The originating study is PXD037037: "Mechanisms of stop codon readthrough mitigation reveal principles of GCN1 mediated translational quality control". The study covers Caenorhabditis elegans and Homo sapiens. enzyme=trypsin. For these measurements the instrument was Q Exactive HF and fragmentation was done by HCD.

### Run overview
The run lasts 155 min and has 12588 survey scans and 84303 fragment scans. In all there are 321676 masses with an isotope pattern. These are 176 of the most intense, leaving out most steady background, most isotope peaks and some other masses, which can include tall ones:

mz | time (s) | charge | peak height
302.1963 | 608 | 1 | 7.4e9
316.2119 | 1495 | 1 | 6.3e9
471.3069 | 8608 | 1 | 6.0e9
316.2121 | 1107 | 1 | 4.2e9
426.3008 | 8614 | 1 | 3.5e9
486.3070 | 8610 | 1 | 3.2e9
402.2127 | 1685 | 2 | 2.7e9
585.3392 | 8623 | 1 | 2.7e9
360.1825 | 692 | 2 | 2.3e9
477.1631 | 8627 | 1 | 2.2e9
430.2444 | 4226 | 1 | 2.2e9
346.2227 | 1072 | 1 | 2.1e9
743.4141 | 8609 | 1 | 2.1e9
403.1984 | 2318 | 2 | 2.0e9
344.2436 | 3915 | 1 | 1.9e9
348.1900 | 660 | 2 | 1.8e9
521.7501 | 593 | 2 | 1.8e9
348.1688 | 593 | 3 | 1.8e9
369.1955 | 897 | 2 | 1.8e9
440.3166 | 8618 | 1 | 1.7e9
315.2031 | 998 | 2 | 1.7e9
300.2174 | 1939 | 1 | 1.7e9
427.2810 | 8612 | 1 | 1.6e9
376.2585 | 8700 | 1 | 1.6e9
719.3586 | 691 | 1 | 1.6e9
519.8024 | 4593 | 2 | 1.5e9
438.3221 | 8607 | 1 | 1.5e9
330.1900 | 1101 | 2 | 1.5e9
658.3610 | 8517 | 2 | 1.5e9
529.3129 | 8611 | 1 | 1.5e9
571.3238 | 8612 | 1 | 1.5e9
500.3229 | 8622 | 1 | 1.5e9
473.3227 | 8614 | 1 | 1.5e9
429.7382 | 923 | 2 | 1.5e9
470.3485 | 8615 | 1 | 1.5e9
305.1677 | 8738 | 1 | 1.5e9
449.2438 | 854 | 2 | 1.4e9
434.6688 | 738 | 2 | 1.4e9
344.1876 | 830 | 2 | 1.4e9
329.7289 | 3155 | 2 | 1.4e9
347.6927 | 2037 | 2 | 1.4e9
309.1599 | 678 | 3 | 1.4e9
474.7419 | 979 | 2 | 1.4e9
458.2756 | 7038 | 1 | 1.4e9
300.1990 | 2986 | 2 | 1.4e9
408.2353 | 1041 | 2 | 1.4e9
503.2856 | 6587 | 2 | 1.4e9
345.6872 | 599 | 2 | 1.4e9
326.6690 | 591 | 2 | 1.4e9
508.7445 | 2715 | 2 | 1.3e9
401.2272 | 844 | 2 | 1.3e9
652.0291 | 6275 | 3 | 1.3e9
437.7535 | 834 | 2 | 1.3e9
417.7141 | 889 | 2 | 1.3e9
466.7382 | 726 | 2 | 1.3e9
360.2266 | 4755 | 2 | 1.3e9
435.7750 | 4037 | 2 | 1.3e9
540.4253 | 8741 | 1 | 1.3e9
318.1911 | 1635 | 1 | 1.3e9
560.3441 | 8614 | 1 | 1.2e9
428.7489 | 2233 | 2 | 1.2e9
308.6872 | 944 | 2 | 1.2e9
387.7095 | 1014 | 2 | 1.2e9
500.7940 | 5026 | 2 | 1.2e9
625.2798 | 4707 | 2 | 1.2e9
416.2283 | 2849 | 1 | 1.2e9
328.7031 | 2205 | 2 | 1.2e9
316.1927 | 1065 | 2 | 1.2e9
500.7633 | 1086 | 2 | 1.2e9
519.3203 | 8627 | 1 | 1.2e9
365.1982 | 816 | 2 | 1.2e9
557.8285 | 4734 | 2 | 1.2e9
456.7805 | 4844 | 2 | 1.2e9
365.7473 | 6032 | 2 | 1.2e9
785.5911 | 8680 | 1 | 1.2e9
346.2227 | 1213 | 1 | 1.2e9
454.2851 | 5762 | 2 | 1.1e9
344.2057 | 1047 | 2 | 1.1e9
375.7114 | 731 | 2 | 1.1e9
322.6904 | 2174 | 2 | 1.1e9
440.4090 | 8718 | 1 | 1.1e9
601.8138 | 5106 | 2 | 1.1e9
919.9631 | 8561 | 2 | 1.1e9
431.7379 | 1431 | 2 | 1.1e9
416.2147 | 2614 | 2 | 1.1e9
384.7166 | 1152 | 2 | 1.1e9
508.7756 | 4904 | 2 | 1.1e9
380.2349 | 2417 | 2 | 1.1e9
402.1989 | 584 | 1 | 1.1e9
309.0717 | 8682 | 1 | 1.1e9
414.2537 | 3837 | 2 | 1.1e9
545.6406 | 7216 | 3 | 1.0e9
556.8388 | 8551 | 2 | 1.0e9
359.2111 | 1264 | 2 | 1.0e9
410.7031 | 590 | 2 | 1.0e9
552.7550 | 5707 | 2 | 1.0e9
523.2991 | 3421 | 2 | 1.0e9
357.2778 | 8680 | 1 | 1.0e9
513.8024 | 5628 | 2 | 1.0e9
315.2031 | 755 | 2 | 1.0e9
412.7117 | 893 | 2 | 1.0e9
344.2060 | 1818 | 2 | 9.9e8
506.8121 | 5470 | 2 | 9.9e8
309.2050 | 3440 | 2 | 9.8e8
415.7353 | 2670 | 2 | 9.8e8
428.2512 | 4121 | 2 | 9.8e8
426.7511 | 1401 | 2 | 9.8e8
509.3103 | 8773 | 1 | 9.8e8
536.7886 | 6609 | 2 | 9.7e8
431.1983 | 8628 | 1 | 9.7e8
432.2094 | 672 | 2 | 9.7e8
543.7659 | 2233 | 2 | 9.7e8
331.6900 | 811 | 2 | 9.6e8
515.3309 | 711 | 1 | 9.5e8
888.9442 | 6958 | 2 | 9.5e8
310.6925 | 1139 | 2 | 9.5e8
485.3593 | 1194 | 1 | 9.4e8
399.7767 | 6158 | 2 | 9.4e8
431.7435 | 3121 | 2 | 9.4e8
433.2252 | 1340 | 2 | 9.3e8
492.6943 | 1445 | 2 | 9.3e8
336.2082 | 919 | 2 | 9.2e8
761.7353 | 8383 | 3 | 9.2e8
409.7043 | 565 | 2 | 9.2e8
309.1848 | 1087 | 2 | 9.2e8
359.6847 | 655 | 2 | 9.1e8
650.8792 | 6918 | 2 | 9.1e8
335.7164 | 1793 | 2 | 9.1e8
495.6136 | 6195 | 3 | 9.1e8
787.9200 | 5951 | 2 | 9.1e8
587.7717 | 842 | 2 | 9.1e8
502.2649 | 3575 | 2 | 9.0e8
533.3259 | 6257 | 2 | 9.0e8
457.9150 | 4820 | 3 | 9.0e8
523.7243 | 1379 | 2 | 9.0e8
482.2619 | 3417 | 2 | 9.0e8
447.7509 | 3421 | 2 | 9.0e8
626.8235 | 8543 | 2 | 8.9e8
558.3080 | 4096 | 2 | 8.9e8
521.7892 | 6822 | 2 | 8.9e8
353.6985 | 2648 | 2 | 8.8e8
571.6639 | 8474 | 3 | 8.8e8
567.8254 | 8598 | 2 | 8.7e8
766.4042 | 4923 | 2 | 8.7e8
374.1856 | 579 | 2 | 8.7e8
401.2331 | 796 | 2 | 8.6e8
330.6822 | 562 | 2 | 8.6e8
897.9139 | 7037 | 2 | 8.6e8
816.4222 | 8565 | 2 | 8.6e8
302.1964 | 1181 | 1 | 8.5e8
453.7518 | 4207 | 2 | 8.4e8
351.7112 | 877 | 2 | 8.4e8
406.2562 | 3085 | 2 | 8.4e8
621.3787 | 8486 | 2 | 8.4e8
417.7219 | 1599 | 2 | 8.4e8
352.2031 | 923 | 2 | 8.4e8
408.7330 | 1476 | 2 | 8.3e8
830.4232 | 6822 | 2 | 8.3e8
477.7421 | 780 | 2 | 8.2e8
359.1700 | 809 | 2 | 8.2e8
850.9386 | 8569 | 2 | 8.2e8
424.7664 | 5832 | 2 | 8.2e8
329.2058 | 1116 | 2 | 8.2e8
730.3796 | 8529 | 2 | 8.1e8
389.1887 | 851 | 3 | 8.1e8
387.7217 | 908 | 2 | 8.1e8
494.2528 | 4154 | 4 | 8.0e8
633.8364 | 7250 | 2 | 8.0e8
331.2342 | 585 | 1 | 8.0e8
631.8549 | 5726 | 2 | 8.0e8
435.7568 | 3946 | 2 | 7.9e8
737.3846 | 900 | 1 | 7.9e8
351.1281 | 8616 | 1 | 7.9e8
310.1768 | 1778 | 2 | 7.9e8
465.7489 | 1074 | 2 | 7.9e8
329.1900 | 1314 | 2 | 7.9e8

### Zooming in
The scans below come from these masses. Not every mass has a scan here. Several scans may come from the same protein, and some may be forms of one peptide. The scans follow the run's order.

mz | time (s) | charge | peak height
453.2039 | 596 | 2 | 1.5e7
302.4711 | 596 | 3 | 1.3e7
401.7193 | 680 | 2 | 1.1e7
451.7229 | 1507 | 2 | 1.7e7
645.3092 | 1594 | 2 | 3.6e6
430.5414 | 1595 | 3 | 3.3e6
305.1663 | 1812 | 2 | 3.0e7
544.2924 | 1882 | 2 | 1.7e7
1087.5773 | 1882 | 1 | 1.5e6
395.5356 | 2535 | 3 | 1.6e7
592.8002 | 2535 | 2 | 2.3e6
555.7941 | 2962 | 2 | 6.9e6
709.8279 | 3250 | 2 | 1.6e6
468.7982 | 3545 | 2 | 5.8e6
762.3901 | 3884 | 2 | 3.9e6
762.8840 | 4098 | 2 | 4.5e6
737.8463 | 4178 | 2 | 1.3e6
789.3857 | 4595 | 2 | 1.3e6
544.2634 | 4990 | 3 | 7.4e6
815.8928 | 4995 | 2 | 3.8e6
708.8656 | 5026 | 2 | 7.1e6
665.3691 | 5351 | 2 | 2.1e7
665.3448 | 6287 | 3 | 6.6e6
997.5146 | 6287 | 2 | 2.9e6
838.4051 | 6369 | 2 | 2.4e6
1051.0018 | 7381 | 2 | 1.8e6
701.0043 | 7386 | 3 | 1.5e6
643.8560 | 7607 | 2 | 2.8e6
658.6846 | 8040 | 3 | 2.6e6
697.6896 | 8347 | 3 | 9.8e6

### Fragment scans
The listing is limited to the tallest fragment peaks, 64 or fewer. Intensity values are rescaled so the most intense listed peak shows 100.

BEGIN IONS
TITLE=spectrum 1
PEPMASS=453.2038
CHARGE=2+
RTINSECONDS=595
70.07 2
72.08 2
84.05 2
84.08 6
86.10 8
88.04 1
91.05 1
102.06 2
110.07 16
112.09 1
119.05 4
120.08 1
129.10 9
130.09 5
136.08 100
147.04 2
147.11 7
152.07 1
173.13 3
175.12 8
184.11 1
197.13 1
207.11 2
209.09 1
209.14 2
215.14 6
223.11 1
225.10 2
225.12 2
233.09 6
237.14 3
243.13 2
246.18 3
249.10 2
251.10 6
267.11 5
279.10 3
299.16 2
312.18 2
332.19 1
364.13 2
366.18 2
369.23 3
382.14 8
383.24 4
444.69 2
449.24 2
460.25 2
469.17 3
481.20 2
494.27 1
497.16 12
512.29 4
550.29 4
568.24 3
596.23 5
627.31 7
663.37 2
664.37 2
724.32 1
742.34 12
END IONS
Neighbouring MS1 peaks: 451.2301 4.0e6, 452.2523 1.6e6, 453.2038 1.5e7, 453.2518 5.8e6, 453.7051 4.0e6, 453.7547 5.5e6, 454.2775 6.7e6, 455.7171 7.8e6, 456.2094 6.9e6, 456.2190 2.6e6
Peak labels: 72.08 (imm V) | 84.05 (imm E-H2O) | 84.08 (imm K-NH3) | 88.04 (imm D) | 102.06 (imm E) | 110.07 (imm H) | 129.10 (y1-H2O) | 130.09 (y1-NH3) | 136.08 (imm Y) | 147.11 (y1) | 209.14 (internal-HV-CO) | 237.14 (internal-HV) | 246.18 (y2) | 249.10 (internal-EH-H2O) | 251.10 (a2) | 267.11 (internal-EH) | 279.10 (b2) | 364.13 (internal-DEH-H2O) | 366.18 (internal-EHV) | 382.14 (internal-DEH) | 383.24 (y3) | 444.69 (precursor-NH3^2) | 481.20 (internal-DEHV) | 494.27 (y4-H2O) | 497.16 (internal-DDEH) | 512.29 (y4) | 627.31 (y5) | 724.32 (y6-H2O) | 742.34 (y6)
Best candidate: YDDEHVK
Confidence: 99%
Lower-ranked matches: nothing close

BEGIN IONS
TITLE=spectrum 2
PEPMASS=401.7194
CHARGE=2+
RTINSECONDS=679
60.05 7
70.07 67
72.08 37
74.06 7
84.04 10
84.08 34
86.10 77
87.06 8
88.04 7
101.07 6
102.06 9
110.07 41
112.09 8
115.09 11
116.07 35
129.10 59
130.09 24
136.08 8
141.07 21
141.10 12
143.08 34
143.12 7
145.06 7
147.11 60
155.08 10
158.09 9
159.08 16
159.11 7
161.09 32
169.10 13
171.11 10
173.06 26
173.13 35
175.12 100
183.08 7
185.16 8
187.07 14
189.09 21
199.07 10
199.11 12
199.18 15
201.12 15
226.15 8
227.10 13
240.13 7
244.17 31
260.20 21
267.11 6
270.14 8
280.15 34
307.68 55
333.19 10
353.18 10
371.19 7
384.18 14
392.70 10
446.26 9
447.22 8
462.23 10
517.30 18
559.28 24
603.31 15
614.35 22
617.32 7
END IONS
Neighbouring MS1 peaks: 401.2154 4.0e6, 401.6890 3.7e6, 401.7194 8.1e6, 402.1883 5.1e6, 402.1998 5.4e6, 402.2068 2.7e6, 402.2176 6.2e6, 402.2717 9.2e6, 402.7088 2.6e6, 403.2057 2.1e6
Peak labels: 60.05 (a1) | 70.07 (imm P) | 74.06 (imm T) | 84.08 (imm K-NH3) | 129.10 (y1-H2O) | 130.09 (y1-NH3) | 147.11 (y1) | 161.09 (a2) | 189.09 (b2) | 226.15 (y2-H2O) | 244.17 (y2) | 270.14 (internal-TPA) | 307.68 (y6^2) | 371.19 (internal-TPAT) | 446.26 (y4) | 517.30 (y5) | 614.35 (y6)
Best candidate: STPATTPK
Confidence: 99%
Lower-ranked matches: nothing close

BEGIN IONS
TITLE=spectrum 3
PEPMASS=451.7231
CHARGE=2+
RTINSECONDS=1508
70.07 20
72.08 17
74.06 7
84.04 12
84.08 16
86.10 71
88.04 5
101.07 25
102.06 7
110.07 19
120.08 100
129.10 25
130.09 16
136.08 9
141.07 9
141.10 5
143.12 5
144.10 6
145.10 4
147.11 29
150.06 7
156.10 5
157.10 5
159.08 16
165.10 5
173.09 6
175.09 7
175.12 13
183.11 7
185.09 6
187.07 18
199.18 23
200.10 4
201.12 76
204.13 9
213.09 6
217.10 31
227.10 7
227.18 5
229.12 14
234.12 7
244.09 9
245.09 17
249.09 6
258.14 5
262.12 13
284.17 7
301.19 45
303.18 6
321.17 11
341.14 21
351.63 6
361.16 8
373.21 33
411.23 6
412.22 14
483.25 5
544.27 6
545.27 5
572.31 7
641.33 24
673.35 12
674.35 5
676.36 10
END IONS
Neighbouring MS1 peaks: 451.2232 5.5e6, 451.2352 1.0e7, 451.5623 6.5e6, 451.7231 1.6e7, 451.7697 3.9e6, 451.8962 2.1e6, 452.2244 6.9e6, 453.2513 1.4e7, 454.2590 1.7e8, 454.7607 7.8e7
Peak labels: 70.07 (imm P) | 84.04 (imm Q-NH3) | 84.08 (imm K-NH3) | 88.04 (imm D) | 101.07 (imm Q) | 120.08 (imm F) | 129.10 (y1-H2O) | 130.09 (y1-NH3) | 147.11 (y1) | 204.13 (y2) | 234.12 (a2) | 245.09 (b2-NH3) | 262.12 (b2) | 301.19 (y3) | 321.17 (y6^2) | 341.14 (internal-PDQ) | 411.23 (y4-H2O) | 412.22 (y4-NH3) | 544.27 (y5) | 641.33 (y6)
Best candidate: FNPDQPGK
Confidence: 98%
Lower-ranked matches: nothing close

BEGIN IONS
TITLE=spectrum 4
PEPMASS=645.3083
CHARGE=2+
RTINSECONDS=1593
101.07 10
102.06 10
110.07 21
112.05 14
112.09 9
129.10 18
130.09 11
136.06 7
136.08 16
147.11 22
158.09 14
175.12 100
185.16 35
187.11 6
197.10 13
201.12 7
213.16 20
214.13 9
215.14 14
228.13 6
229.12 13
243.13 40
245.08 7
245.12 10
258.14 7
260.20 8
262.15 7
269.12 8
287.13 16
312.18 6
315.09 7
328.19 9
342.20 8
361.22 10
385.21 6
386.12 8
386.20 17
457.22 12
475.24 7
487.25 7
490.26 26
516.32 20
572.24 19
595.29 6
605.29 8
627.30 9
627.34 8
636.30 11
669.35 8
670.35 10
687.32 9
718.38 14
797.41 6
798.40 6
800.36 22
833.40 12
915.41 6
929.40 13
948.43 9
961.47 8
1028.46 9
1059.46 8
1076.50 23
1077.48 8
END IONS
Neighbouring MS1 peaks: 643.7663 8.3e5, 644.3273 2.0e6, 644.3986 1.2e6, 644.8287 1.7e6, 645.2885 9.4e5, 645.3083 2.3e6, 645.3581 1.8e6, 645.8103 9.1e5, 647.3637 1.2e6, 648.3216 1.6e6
Peak labels: 101.07 (imm Q) | 102.06 (imm E) | 112.09 (imm R-NH3) | 158.09 (y1-NH3) | 175.12 (y1) | 187.11 (internal-VS) | 197.10 (b2-NH3) | 201.12 (internal-DI-CO) | 214.13 (b2) | 229.12 (internal-DI) | 245.08 (internal-DE) | 245.12 (y2-NH3) | 262.15 (y2) | 361.22 (y3) | 457.22 (b4) | 490.26 (y4) | 572.24 (b5) | 605.29 (y5) | 636.30 (precursor-H2O^2) | 718.38 (y6) | 800.36 (b7) | 833.40 (y7) | 929.40 (b8) | 948.43 (y8) | 1028.46 (b9) | 1059.46 (y9-NH3) | 1076.50 (y9)
Best candidate: GRQDDIDEVSR
Confidence: 99%
Lower-ranked matches: nothing close

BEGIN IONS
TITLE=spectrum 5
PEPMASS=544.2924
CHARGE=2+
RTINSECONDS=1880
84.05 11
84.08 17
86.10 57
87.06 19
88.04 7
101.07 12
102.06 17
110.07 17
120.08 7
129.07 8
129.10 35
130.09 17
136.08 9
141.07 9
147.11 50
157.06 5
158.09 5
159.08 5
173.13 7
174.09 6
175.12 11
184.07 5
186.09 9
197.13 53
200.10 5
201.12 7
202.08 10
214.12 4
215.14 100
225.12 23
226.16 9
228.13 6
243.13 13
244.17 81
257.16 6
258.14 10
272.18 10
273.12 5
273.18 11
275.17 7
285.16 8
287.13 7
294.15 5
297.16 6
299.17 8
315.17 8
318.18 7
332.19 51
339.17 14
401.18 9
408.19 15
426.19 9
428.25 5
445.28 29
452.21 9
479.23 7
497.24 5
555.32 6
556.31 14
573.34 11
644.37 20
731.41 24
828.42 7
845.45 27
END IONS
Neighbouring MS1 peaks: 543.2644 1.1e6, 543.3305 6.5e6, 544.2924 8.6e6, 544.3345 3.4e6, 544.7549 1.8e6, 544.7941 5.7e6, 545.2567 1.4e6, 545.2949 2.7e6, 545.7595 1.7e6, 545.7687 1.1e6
Peak labels: 84.05 (imm E-H2O) | 84.08 (imm K-NH3) | 86.10 (imm L/I) | 87.06 (imm N) | 101.07 (imm Q) | 102.06 (a1) | 129.10 (y1-H2O) | 130.09 (y1-NH3) | 141.07 (internal-SA-H2O) | 147.11 (y1) | 158.09 (internal-GQ-CO) | 159.08 (internal-SA) | 174.09 (internal-NS-CO) | 184.07 (internal-NS-H2O) | 186.09 (internal-GQ) | 200.10 (internal-AQ) | 202.08 (internal-NS) | 215.14 (a2) | 225.12 (b2-H2O) | 228.13 (internal-LN) | 243.13 (b2) | 257.16 (y2-H2O) | 258.14 (y2-NH3) | 273.12 (internal-NSA) | 275.17 (y2) | 287.13 (internal-SAQ) | 299.17 (internal-QIG) | 315.17 (y3-NH3) | 332.19 (y3) | 339.17 (b3-H2O) | 401.18 (internal-NSAQ) | 426.19 (b4-H2O) | 428.25 (y4-NH3) | 445.28 (y4) | 497.24 (b5-H2O) | 556.31 (y5-NH3) | 573.34 (y5) | 644.37 (y6) | 731.41 (y7) | 828.42 (y8-NH3) | 845.45 (y8)
Best candidate: ELNSAQIGQK
Confidence: 99%
Lower-ranked matches: nothing close

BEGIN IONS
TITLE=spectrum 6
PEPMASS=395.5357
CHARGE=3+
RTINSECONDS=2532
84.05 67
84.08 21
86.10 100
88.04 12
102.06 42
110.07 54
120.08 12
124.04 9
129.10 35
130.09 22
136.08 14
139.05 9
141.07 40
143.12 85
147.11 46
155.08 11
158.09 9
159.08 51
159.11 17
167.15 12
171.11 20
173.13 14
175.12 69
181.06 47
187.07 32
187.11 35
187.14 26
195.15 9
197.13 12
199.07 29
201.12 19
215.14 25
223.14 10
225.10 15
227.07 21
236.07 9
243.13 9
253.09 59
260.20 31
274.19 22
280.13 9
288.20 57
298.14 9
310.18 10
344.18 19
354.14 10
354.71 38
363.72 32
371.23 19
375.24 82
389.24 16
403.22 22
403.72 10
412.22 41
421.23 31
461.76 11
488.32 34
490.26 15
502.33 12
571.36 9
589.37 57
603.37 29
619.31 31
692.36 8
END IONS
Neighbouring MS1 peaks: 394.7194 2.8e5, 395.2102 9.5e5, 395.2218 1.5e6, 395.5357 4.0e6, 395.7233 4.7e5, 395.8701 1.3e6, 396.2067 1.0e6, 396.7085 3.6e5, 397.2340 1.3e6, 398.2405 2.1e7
Peak labels: 84.05 (imm E-H2O) | 86.10 (imm L/I) | 88.04 (imm D) | 102.06 (a1) | 110.07 (imm H) | 158.09 (y1-NH3) | 175.12 (y1) | 227.07 (b2-H2O) | 274.19 (y2) | 354.14 (internal-DHT) | 354.71 (y6-H2O^2) | 363.72 (y6^2) | 375.24 (y3) | 412.22 (y7-H2O^2) | 421.23 (y7^2) | 461.76 (y8-H2O^2) | 488.32 (y4) | 571.36 (y5-H2O) | 589.37 (y5)
Best candidate: EDVDHTITVR
Confidence: 99%
Lower-ranked matches: nothing close

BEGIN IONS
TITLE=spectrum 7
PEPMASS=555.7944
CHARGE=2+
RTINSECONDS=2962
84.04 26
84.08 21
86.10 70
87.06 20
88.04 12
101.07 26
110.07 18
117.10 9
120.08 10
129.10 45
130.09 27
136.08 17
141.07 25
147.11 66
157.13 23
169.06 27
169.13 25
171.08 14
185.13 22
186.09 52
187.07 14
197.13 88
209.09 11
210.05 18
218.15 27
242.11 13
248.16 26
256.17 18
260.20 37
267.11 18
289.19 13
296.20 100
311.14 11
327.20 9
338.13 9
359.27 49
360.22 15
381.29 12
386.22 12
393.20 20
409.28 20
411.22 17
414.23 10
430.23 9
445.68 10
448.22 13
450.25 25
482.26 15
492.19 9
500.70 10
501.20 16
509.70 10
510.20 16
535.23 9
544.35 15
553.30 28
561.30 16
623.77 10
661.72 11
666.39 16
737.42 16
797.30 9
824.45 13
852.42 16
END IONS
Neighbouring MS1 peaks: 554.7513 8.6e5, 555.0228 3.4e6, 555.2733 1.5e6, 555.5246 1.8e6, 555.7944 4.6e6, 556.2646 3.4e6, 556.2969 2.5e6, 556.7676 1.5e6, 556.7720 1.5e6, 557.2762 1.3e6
Peak labels: 84.08 (imm K-NH3) | 86.10 (imm L/I) | 87.06 (imm N) | 129.10 (y1-H2O) | 130.09 (y1-NH3) | 136.08 (imm Y) | 147.11 (y1) | 169.06 (b2-NH3) | 186.09 (b2) | 248.16 (y2) | 256.17 (internal-AIA) | 327.20 (internal-AIAA) | 411.22 (y3) | 482.26 (y4) | 553.30 (y5) | 666.39 (y6) | 737.42 (y7) | 824.45 (y8)
Best candidate: ANTSAIAAYTK
Confidence: 99%
Lower-ranked matches: nothing close

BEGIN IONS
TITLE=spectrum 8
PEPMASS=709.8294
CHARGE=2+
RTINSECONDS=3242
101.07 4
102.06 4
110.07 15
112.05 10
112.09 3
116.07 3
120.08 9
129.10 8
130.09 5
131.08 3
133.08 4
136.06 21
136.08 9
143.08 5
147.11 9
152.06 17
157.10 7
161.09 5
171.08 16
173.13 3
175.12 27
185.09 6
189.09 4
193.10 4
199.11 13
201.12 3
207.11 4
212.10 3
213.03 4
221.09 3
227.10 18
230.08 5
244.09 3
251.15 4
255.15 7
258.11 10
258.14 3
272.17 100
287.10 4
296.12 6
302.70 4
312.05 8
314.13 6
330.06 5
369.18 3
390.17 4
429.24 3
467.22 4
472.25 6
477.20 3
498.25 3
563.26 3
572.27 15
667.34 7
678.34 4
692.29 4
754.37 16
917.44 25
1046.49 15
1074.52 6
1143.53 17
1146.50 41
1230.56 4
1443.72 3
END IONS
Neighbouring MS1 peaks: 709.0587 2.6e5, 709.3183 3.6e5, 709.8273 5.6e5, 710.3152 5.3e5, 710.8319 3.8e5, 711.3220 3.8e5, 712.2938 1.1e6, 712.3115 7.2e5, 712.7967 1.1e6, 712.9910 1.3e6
Peak labels: 102.06 (imm E) | 112.09 (imm R-NH3) | 136.08 (imm Y) | 161.09 (a2) | 171.08 (b2-H2O) | 175.12 (y1) | 189.09 (b2) | 258.11 (b3-H2O) | 296.12 (internal-SPE-H2O) | 314.13 (internal-SPE) | 369.18 (y6-NH3^2) | 390.17 (internal-PEY) | 467.22 (y3) | 477.20 (internal-SPEY) | 563.26 (y9-H2O^2) | 572.27 (y9^2) | 667.34 (y5) | 754.37 (y6) | 917.44 (y7) | 1046.49 (y8) | 1143.53 (y9) | 1230.56 (y10)
Best candidate: STSPEYSTVYER
Confidence: 99%
Lower-ranked matches: nothing close

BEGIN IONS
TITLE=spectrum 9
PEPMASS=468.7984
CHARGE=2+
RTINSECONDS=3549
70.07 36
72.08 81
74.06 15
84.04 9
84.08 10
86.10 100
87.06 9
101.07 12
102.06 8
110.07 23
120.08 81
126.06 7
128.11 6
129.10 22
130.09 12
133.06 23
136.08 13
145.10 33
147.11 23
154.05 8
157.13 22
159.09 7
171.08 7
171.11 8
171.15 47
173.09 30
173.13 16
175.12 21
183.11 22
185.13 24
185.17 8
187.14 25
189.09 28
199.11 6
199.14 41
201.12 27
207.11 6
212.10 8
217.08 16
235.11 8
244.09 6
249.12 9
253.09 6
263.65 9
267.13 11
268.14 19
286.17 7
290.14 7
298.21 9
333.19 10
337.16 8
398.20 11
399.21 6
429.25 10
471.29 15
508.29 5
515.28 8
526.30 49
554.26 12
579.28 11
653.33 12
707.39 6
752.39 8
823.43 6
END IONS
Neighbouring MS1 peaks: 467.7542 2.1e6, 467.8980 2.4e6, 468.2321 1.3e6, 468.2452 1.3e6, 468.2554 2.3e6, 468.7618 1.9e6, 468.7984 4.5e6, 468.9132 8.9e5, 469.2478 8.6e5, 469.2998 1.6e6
Peak labels: 70.07 (imm P) | 72.08 (imm V) | 84.08 (imm K-NH3) | 86.10 (imm L/I) | 87.06 (imm N) | 129.10 (y1-H2O) | 130.09 (y1-NH3) | 147.11 (y1) | 171.15 (a2) | 199.14 (b2) | 263.65 (y5^2) | 298.21 (b3) | 429.25 (y4) | 526.30 (y5)
Best candidate: VVVLPPANK
Confidence: 99%
Lower-ranked matches: nothing close
Probable co-eluting peptide: LAVVTYDR, 2+, precursor 468.76. Ions: 175.12 (y1) | 185.13 (b2) | 290.14 (y2) | 554.26 (y4) | 653.33 (y5) | 752.39 (y6) | 823.43 (y7)

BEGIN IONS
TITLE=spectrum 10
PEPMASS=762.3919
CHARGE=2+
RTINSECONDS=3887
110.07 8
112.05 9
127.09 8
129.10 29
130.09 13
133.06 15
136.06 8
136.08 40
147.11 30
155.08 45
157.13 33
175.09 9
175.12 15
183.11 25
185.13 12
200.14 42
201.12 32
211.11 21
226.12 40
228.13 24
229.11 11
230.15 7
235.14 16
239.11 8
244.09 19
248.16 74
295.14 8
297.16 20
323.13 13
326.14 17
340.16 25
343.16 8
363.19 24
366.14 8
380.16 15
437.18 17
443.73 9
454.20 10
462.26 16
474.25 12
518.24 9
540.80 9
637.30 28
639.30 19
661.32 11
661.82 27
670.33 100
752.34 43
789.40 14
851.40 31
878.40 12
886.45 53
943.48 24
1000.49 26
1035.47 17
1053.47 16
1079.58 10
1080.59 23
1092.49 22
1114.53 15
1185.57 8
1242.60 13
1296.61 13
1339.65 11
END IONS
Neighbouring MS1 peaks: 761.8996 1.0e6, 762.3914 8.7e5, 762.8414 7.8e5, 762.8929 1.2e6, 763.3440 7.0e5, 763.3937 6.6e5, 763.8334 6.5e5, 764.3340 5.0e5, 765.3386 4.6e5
Peak labels: 129.10 (y1-H2O) | 130.09 (y1-NH3) | 147.11 (y1) | 157.13 (a2) | 185.13 (b2) | 226.12 (internal-PGA) | 230.15 (y2-H2O) | 248.16 (y2) | 340.16 (internal-PGAN) | 363.19 (y3) | 443.73 (y8^2) | 454.20 (internal-PGANGG) | 462.26 (y4) | 639.30 (internal-PPTEVD) | 661.32 (y14-H2O^2) | 661.82 (y14-NH3^2) | 670.33 (y14^2) | 789.40 (y7) | 886.45 (y8) | 943.48 (y9) | 1000.49 (y10) | 1114.53 (y11) | 1185.57 (y12) | 1242.60 (y13) | 1339.65 (y14)
Best candidate: AIPGANGGPPTEVDTK
Confidence: 99%
Lower-ranked matches: nothing close

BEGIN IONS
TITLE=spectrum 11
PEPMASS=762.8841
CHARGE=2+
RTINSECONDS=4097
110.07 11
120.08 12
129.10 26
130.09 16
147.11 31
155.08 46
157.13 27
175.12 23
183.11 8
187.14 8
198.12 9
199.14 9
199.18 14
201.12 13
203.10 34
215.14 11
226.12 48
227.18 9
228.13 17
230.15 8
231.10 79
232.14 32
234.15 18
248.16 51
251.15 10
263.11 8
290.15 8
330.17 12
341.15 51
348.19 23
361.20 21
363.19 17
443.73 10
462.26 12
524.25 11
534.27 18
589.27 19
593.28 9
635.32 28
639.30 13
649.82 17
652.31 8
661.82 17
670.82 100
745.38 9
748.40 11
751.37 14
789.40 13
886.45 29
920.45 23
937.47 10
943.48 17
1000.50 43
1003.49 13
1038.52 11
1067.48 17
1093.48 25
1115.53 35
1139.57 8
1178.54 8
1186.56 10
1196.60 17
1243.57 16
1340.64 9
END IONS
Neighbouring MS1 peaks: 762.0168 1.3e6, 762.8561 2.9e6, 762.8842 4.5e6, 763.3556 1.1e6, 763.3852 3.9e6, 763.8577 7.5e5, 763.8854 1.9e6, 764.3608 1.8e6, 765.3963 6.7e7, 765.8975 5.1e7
Compared with scan 10, this peptide measures about 0.98 Da heavier. The peaks in common include scan 10's y2, y3, y4, y7, y8, y8^2, y9 and y10. Moved by the same mass, divided by the ion's charge: that scan's y11 to 1115.53, y12 to 1186.56, y13 to 1243.57, y14 to 1340.64, y14^2 to 670.82.
Peak labels: 129.10 (y1-H2O) | 130.09 (y1-NH3) | 147.11 (y1) | 157.13 (a2) | 226.12 (internal-PGA) | 230.15 (y2-H2O) | 248.16 (y2) | 330.17 (internal-TEV) | 341.15 (internal-PGAN[Deamidated]) | 363.19 (y3) | 443.73 (y8^2) | 462.26 (y4) | 639.30 (b8) | 661.82 (y14-H2O^2) | 670.82 (y14^2) | 789.40 (y7) | 886.45 (y8) | 943.48 (y9) | 1000.50 (y10) | 1115.53 (y11) | 1186.56 (y12) | 1243.57 (y13) | 1340.64 (y14)
Best candidate: AIPGAN[Deamidated]GGPPTEVDTK
Confidence: 99%
Lower-ranked matches: nothing close

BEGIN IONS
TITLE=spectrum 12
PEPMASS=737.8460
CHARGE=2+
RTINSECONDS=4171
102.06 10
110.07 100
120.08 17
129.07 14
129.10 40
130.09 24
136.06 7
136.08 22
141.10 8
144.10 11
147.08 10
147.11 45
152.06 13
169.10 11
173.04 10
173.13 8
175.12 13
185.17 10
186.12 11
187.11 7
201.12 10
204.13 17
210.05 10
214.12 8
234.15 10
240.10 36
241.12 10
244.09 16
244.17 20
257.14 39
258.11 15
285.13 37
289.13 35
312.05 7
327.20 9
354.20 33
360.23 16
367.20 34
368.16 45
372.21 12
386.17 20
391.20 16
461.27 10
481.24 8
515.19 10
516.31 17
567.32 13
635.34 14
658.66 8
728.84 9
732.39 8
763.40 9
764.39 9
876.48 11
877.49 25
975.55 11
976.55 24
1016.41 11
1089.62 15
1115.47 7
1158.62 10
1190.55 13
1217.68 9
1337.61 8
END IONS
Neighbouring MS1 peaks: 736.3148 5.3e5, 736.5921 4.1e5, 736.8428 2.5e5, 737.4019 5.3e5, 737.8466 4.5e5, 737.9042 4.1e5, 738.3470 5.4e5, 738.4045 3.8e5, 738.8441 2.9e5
Peak labels: 110.07 (imm H) | 120.08 (imm F) | 129.10 (y1-H2O) | 130.09 (y1-NH3) | 147.11 (y1) | 257.14 (a2) | 285.13 (b2) | 360.23 (y3) | 515.19 (b4) | 516.31 (y5) | 728.84 (precursor-H2O^2) | 732.39 (y7) | 1016.41 (b9) | 1115.47 (b10) | 1190.55 (y11) | 1337.61 (y12)
Best candidate: HFDDIDTDGVNVK
Confidence: 99%
Lower-ranked matches: nothing close
Probable co-eluting peptide: EQQIVIQSSGGLSK, 2+, precursor 737.40. Ions: 234.15 (y2) | 258.11 (b2) | 386.17 (b3) | 461.27 (y5) | 635.34 (y7) | 876.48 (y9) | 975.55 (y10)

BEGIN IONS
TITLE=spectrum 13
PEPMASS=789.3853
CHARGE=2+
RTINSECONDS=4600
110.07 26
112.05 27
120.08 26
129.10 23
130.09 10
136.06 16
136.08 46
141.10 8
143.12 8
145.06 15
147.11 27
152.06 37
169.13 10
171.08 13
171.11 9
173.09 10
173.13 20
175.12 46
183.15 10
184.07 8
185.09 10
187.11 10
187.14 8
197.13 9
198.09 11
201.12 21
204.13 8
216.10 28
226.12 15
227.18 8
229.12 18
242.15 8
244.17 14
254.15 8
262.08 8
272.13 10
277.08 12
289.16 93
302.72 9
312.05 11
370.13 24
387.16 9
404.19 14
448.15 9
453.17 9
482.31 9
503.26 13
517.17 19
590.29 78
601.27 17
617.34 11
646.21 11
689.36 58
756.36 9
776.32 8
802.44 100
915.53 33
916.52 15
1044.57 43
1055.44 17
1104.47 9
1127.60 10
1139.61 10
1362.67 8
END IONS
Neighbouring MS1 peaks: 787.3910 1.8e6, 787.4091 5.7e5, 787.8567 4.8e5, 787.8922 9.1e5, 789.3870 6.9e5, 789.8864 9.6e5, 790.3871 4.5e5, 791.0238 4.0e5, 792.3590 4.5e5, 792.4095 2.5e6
Peak labels: 145.06 (b2) | 175.12 (y1) | 187.11 (internal-VS) | 198.09 (b3-H2O) | 216.10 (b3) | 227.18 (internal-II) | 262.08 (internal-NM[Oxidation]) | 272.13 (y2-NH3) | 277.08 (internal-M[Oxidation]E) | 289.16 (y2) | 370.13 (b5-NH3) | 387.16 (b5) | 404.19 (y3) | 448.15 (internal-GNM[Oxidation]E) | 503.26 (y4) | 517.17 (b6-NH3) | 590.29 (y5) | 646.21 (b7-NH3) | 689.36 (y6) | 802.44 (y7) | 915.53 (y8) | 1044.57 (y9) | 1127.60 (y10-CH4SO) | 1362.67 (y12)
Best candidate: SGAGNM[Oxidation]EIIVSVDNR
Confidence: 99%
Lower-ranked matches: nothing close

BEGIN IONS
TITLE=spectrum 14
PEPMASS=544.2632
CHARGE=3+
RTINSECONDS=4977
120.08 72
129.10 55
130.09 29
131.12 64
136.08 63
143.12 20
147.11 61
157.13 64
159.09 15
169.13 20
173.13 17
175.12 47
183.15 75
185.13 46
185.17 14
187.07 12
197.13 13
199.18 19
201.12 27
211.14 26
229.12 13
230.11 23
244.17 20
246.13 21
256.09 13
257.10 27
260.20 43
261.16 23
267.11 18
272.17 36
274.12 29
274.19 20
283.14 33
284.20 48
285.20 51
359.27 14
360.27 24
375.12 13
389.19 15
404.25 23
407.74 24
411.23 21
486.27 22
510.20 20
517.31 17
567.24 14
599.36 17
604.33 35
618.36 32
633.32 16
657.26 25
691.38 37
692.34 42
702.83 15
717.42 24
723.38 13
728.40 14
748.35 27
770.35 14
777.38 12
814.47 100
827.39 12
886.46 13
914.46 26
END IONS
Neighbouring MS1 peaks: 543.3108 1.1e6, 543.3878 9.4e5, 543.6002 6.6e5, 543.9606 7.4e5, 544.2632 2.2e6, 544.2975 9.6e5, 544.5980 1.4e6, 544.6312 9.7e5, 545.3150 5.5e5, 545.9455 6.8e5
Peak labels: 120.08 (imm F) | 129.10 (y1-H2O) | 130.09 (y1-NH3) | 147.11 (y1) | 261.16 (y2) | 267.11 (b2) | 510.20 (b4) | 633.32 (y6) | 657.26 (b5) | 748.35 (y7) | 770.35 (b6)
Best candidate: EHNEFIIDGSDINK
Confidence: 99%
Lower-ranked matches: nothing close

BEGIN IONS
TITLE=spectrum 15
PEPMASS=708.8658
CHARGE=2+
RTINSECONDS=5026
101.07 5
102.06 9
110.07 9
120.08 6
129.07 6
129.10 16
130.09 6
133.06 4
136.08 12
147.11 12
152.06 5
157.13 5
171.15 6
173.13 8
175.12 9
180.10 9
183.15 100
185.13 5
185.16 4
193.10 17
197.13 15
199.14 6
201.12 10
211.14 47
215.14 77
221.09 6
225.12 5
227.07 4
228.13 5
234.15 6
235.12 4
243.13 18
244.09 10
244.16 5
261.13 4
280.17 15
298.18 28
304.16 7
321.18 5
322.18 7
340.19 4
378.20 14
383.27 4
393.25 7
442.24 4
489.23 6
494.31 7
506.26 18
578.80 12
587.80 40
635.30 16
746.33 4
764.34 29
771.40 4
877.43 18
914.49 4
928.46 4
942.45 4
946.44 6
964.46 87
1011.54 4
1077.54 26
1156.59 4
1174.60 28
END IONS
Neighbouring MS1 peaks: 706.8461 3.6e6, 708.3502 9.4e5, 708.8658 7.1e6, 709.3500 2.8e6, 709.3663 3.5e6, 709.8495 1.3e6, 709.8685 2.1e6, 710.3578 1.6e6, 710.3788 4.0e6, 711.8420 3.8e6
Peak labels: 101.07 (imm Q) | 102.06 (a1) | 129.10 (y1-H2O) | 130.09 (y1-NH3) | 147.11 (y1) | 173.13 (internal-LS-CO) | 183.15 (internal-IP-CO) | 201.12 (internal-LS) | 211.14 (internal-IP) | 215.14 (a2) | 225.12 (b2-H2O) | 234.15 (y2) | 243.13 (b2) | 280.17 (internal-PLS-H2O) | 298.18 (internal-PLS) | 321.18 (y3) | 322.18 (b3-H2O) | 340.19 (b3) | 378.20 (y4) | 489.23 (y5-NH3) | 506.26 (y5) | 578.80 (y11-H2O^2) | 587.80 (y11^2) | 635.30 (y6) | 746.33 (y7-H2O) | 764.34 (y7) | 877.43 (y8) | 946.44 (y9-H2O) | 964.46 (y9) | 1077.54 (y10) | 1156.59 (y11-H2O) | 1174.60 (y11)
Best candidate: EIPLSIEEQGSSK
Confidence: 99%
Lower-ranked matches: nothing close

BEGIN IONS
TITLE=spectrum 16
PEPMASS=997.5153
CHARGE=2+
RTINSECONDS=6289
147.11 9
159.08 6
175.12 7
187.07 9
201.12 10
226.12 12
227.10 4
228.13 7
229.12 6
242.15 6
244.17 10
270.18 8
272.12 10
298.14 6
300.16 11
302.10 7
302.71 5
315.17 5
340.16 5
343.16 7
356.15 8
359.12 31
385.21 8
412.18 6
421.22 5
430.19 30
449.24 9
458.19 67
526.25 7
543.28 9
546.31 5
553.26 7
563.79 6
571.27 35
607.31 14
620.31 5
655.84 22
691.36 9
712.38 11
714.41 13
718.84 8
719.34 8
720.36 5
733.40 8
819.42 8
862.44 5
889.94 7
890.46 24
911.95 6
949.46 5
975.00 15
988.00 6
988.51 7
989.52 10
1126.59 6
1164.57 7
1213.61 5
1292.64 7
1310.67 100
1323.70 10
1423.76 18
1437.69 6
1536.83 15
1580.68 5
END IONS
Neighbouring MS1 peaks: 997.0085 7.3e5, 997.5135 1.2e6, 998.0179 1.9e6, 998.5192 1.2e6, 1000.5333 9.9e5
Peak labels: 147.11 (y1) | 159.08 (a2) | 187.07 (b2) | 201.12 (y2-NH3) | 242.15 (internal-QL) | 270.18 (internal-GVI) | 272.12 (internal-DGV) | 302.10 (b3) | 343.16 (internal-ADGV) | 359.12 (b4) | 385.21 (internal-DGVI) | 421.22 (internal-PSHV) | 430.19 (a5) | 449.24 (y5) | 458.19 (b5) | 543.28 (a6) | 553.26 (b6-H2O) | 563.79 (y11^2) | 571.27 (b6) | 607.31 (y12^2) | 620.31 (internal-PSHVAQ) | 655.84 (y13^2) | 691.36 (y7) | 712.38 (y14^2) | 819.42 (y8) | 890.46 (y9) | 988.51 (precursor-H2O^2) | 989.52 (y10) | 1126.59 (y11) | 1213.61 (y12) | 1292.64 (y13-H2O) | 1310.67 (y13) | 1423.76 (y14) | 1536.83 (y15)
Best candidate: DADGVIIPSHVAQLESGSAK
Confidence: 99%
Lower-ranked matches: nothing close

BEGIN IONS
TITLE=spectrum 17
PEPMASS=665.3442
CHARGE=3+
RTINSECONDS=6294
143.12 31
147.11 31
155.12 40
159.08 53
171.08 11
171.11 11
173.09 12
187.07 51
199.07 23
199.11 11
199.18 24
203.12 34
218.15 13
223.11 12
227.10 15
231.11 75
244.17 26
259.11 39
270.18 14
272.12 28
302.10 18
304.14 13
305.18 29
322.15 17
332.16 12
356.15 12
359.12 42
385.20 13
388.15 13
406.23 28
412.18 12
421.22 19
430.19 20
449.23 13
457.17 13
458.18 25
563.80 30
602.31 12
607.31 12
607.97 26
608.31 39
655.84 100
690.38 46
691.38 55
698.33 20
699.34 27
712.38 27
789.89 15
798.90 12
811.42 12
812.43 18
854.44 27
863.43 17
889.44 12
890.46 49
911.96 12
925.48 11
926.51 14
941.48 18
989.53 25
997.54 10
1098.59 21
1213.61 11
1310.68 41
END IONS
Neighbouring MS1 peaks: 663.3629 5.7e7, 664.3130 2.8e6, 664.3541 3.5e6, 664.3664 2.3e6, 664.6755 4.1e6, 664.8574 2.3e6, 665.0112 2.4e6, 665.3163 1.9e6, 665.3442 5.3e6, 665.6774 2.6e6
Same neutral mass as scan 16, in a different charge state and at about the same time. Shared peaks include scan 16's y9, y10, y11^2, y12, y12^2, y13, y13^2 and y14^2.
Peak labels: 147.11 (y1) | 159.08 (a2) | 173.09 (y4-NH3^2) | 187.07 (b2) | 218.15 (y2) | 270.18 (internal-GVI) | 272.12 (internal-DGV) | 302.10 (b3) | 304.14 (internal-PSH-H2O) | 305.18 (y3) | 322.15 (internal-PSH) | 359.12 (b4) | 385.20 (internal-DGVI) | 421.22 (internal-PSHV) | 430.19 (a5) | 449.23 (y5) | 458.18 (b5) | 563.80 (y11^2) | 607.31 (y12^2) | 655.84 (y13^2) | 712.38 (y14^2) | 890.46 (y9) | 989.53 (y10) | 1213.61 (y12) | 1310.68 (y13)
Best candidate: DADGVIIPSHVAQLESGSAK
Confidence: 99%
Lower-ranked matches: nothing close

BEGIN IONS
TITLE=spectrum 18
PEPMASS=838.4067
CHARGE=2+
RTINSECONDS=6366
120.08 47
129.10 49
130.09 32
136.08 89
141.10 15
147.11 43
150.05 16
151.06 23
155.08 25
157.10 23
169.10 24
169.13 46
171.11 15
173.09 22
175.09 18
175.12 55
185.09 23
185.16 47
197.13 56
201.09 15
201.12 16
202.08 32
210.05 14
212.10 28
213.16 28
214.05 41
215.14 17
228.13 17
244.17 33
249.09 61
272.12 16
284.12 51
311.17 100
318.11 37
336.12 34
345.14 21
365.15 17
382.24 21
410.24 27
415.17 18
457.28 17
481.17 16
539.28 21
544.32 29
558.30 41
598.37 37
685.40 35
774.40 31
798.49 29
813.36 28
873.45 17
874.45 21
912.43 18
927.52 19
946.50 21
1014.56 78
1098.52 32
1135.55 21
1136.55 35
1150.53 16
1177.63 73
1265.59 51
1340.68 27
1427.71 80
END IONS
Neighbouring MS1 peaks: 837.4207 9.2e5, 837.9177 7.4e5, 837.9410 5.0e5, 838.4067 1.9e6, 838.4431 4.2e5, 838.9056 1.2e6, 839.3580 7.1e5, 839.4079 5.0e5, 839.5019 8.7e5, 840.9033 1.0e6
Peak labels: 136.08 (imm Y) | 175.12 (y1) | 185.09 (b2-CH4SO) | 212.10 (internal-GPG) | 249.09 (b2) | 272.12 (b3-CH4SO) | 318.11 (b3-H2O) | 336.12 (b3) | 481.17 (b4-H2O) | 598.37 (y6) | 685.40 (y7) | 798.49 (y8) | 927.52 (y9) | 1014.56 (y10) | 1177.63 (y11) | 1340.68 (y12) | 1427.71 (y13)
Best candidate: TM[Oxidation]SYYSELSGPGLVR
Confidence: 99%
Lower-ranked matches: nothing close

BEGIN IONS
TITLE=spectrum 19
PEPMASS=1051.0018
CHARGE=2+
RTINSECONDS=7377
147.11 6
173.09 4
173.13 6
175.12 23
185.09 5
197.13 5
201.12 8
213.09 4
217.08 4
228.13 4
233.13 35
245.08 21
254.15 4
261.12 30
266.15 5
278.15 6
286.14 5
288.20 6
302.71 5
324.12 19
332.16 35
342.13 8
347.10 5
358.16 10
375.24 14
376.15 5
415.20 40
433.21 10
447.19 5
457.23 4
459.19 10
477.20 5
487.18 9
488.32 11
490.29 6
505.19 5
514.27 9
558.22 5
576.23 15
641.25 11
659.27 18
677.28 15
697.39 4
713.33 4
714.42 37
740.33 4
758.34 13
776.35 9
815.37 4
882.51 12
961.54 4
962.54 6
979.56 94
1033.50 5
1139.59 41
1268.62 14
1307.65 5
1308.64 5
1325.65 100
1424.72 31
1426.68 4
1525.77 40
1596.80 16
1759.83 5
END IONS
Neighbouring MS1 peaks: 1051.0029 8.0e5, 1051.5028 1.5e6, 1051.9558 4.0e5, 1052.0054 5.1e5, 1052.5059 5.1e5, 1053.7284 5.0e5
Peak labels: 173.09 (internal-AT) | 173.13 (internal-TV-CO) | 175.12 (y1) | 185.09 (internal-DP-CO) | 201.12 (internal-TV) | 213.09 (internal-DP) | 217.08 (a2) | 233.13 (internal-PY-CO) | 245.08 (b2) | 261.12 (internal-PY) | 266.15 (internal-PPA) | 286.14 (internal-VGE) | 288.20 (y2) | 324.12 (b3-H2O) | 332.16 (internal-PYA) | 342.13 (b3) | 347.10 (internal-GEC[Carbamidomethyl]) | 375.24 (y3) | 376.15 (internal-DPY) | 433.21 (internal-PYAT) | 447.19 (internal-DPYA) | 477.20 (a4) | 487.18 (b4-H2O) | 488.32 (y4) | 490.29 (y9^2) | 505.19 (b4) | 558.22 (b5-H2O) | 576.23 (b5) | 659.27 (b6-H2O) | 677.28 (b6) | 697.39 (y6-NH3) | 714.42 (y6) | 758.34 (b7-H2O) | 776.35 (b7) | 882.51 (y8) | 961.54 (y9-H2O) | 962.54 (y9-NH3) | 979.56 (y9) | 1139.59 (y10) | 1268.62 (y11) | 1307.65 (y12-H2O) | 1308.64 (y12-NH3) | 1325.65 (y12) | 1424.72 (y13) | 1525.77 (y14) | 1596.80 (y15)
Best candidate: EDPYATVGEC[Carbamidomethyl]PPAPEISLR
Confidence: 99%
Lower-ranked matches: nothing close

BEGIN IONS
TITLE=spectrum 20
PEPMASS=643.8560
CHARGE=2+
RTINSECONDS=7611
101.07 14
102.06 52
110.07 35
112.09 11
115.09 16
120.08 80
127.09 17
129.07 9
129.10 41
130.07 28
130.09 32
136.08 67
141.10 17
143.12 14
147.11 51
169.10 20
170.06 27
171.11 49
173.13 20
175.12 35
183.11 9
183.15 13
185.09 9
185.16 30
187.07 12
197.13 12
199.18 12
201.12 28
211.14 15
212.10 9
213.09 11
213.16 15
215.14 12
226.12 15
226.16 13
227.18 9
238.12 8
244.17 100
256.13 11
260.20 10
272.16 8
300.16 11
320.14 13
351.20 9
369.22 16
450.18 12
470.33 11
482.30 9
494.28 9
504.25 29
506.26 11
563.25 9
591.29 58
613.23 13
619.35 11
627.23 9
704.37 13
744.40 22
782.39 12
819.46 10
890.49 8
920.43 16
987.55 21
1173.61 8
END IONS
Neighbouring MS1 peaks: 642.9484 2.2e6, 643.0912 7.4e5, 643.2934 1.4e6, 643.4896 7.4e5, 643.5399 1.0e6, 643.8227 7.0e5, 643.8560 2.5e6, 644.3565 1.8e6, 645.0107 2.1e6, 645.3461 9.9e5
Peak labels: 102.06 (imm E) | 120.08 (imm F) | 129.10 (y1-H2O) | 130.09 (y1-NH3) | 143.12 (a2) | 147.11 (y1) | 171.11 (b2) | 226.16 (y2-H2O) | 238.12 (internal-PAS-H2O) | 244.17 (y2) | 256.13 (internal-PAS) | 272.16 (a3) | 300.16 (b3) | 482.30 (internal-PASLI) | 494.28 (y9^2) | 506.26 (y4) | 619.35 (y5) | 819.46 (y7) | 890.49 (y8) | 987.55 (y9) | 1173.61 (y11)
Best candidate: IGEPASLIFDPK
Confidence: 99%
Lower-ranked matches: nothing close

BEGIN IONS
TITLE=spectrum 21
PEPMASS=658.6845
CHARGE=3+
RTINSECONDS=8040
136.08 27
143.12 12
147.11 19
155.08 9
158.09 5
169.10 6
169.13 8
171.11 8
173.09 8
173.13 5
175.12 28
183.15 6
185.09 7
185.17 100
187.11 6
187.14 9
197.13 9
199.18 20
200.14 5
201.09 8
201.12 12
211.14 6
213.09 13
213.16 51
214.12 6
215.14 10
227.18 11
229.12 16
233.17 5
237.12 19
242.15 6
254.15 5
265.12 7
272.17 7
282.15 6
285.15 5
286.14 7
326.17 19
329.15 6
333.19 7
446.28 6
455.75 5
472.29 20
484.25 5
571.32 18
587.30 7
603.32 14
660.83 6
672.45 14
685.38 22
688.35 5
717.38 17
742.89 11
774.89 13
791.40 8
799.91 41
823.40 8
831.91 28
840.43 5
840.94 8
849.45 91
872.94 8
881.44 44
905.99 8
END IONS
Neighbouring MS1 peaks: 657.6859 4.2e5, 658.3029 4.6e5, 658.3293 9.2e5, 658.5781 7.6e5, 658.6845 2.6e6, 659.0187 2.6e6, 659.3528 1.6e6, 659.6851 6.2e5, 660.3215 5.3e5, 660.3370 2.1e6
Peak labels: 158.09 (y1-NH3) | 175.12 (y1) | 185.17 (a2) | 213.16 (b2) | 329.15 (internal-VND) | 472.29 (y8^2) | 571.32 (y10-CH4SO^2) | 603.32 (y10^2) | 660.83 (y11^2) | 672.45 (y6) | 685.38 (y12-CH4SO^2) | 717.38 (y12^2) | 742.89 (y13-CH4SO^2) | 774.89 (y13^2) | 799.91 (y14-CH4SO^2) | 823.40 (y14-NH3^2) | 831.91 (y14^2) | 849.45 (y15-CH4SO^2) | 872.94 (y15-NH3^2) | 881.44 (y15^2)
Best candidate: VIVNDLDM[Oxidation]DRDGTLLLR
Confidence: 99%
Lower-ranked matches: nothing close

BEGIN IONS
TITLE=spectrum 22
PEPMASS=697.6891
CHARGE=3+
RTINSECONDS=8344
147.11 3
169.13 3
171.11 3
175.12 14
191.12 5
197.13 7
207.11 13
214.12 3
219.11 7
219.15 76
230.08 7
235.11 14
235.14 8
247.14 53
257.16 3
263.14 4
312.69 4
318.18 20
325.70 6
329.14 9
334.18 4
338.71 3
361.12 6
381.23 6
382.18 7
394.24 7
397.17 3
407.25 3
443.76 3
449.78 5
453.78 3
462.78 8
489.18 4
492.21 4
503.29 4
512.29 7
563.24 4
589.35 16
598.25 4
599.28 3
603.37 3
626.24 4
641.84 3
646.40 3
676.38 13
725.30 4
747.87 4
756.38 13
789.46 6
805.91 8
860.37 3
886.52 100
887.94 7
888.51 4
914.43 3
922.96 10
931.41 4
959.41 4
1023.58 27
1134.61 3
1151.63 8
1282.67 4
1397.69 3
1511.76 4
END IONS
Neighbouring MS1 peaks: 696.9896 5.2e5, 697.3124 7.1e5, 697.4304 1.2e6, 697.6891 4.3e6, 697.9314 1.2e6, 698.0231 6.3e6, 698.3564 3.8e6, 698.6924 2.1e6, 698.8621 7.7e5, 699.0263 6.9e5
Peak labels: 171.11 (internal-AV) | 175.12 (y1) | 191.12 (internal-FA-CO) | 207.11 (internal-AY-CO) | 214.12 (internal-VN) | 219.11 (internal-FA) | 219.15 (a2) | 230.08 (internal-ND) | 235.11 (internal-AY) | 235.14 (internal-YV-CO) | 247.14 (b2) | 257.16 (y2-NH3) | 263.14 (internal-YV) | 318.18 (b3) | 329.14 (internal-VND) | 334.18 (internal-AYV) | 361.12 (internal-NDM) | 382.18 (internal-FAY) | 397.17 (internal-MQH) | 443.76 (y8^2) | 489.18 (internal-NDMQ) | 492.21 (internal-YVND) | 503.29 (y9-H2O^2) | 512.29 (y9^2) | 589.35 (y5) | 641.84 (y11^2) | 676.38 (y6) | 747.87 (y13-NH3^2) | 756.38 (y13^2) | 789.46 (y7) | 805.91 (y14^2) | 886.52 (y8) | 922.96 (y16^2) | 1023.58 (y9) | 1134.61 (y10-NH3) | 1151.63 (y10) | 1282.67 (y11) | 1397.69 (y12)
Best candidate: VFAYVNDMQHPLSPFAVR
Confidence: 99%
Lower-ranked matches: nothing close

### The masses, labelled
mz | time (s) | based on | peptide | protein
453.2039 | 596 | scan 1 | YDDEHVK | fln-2
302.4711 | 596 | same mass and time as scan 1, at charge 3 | YDDEHVK | fln-2
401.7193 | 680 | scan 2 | STPATTPK | fln-2
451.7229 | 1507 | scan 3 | FNPDQPGK | fln-2
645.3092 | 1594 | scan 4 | GRQDDIDEVSR | fln-2
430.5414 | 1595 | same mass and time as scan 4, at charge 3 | GRQDDIDEVSR | fln-2
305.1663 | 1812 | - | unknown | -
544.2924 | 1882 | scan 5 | ELNSAQIGQK | fln-2
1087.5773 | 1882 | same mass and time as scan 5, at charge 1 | ELNSAQIGQK | fln-2
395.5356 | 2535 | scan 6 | EDVDHTITVR | fln-2
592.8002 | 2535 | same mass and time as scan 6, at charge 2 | EDVDHTITVR | fln-2
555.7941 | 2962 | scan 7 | ANTSAIAAYTK | fln-2
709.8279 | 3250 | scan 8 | STSPEYSTVYER | fln-2
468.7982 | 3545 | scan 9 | VVVLPPANK | fln-2
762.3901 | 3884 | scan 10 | AIPGANGGPPTEVDTK | fln-2
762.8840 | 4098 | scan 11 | AIPGAN[Deamidated]GGPPTEVDTK | fln-2
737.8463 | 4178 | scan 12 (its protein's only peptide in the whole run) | HFDDIDTDGVNVK | R3H-associated N-terminal domain-containing protein (Q9U2F1) (rests on one peptide)
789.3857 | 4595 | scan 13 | SGAGNM[Oxidation]EIIVSVDNR | fln-2
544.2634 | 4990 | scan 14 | EHNEFIIDGSDINK | fln-2
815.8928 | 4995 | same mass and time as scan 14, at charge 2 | EHNEFIIDGSDINK | fln-2
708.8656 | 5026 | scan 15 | EIPLSIEEQGSSK | fln-2
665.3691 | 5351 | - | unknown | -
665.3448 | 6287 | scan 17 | DADGVIIPSHVAQLESGSAK | fln-2
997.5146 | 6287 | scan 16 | DADGVIIPSHVAQLESGSAK | fln-2
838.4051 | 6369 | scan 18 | TM[Oxidation]SYYSELSGPGLVR | fln-2
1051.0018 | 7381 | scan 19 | EDPYATVGEC[Carbamidomethyl]PPAPEISLR | fln-2
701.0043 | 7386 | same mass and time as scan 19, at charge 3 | EDPYATVGEC[Carbamidomethyl]PPAPEISLR | fln-2
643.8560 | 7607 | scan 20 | IGEPASLIFDPK | fln-2
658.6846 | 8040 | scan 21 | VIVNDLDM[Oxidation]DRDGTLLLR | fln-2
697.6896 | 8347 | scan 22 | VFAYVNDMQHPLSPFAVR | fln-2

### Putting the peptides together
- Scans 1, 2, 3, 4, 5, 6, 7, 8, 9, 10, 11, 13, 14, 15, 16, 17, 18, 19, 20, 21 and 22: 19 peptides of Calponin-homology (CH) domain-containing protein (fln-2, A0A4V0IK09). These scans cover residues 713-725, 955-969, 1447-1458, 1585-1606, 1667-1685, 1795-1802, 1854-1878, 1900-1917, 1959-1978, 2227-2236, 2373-2387, 2500-2509, 2689-2700, 2768-2784, 2833-2840, 2918-2931 and 3071-3077 of its 3257 residues.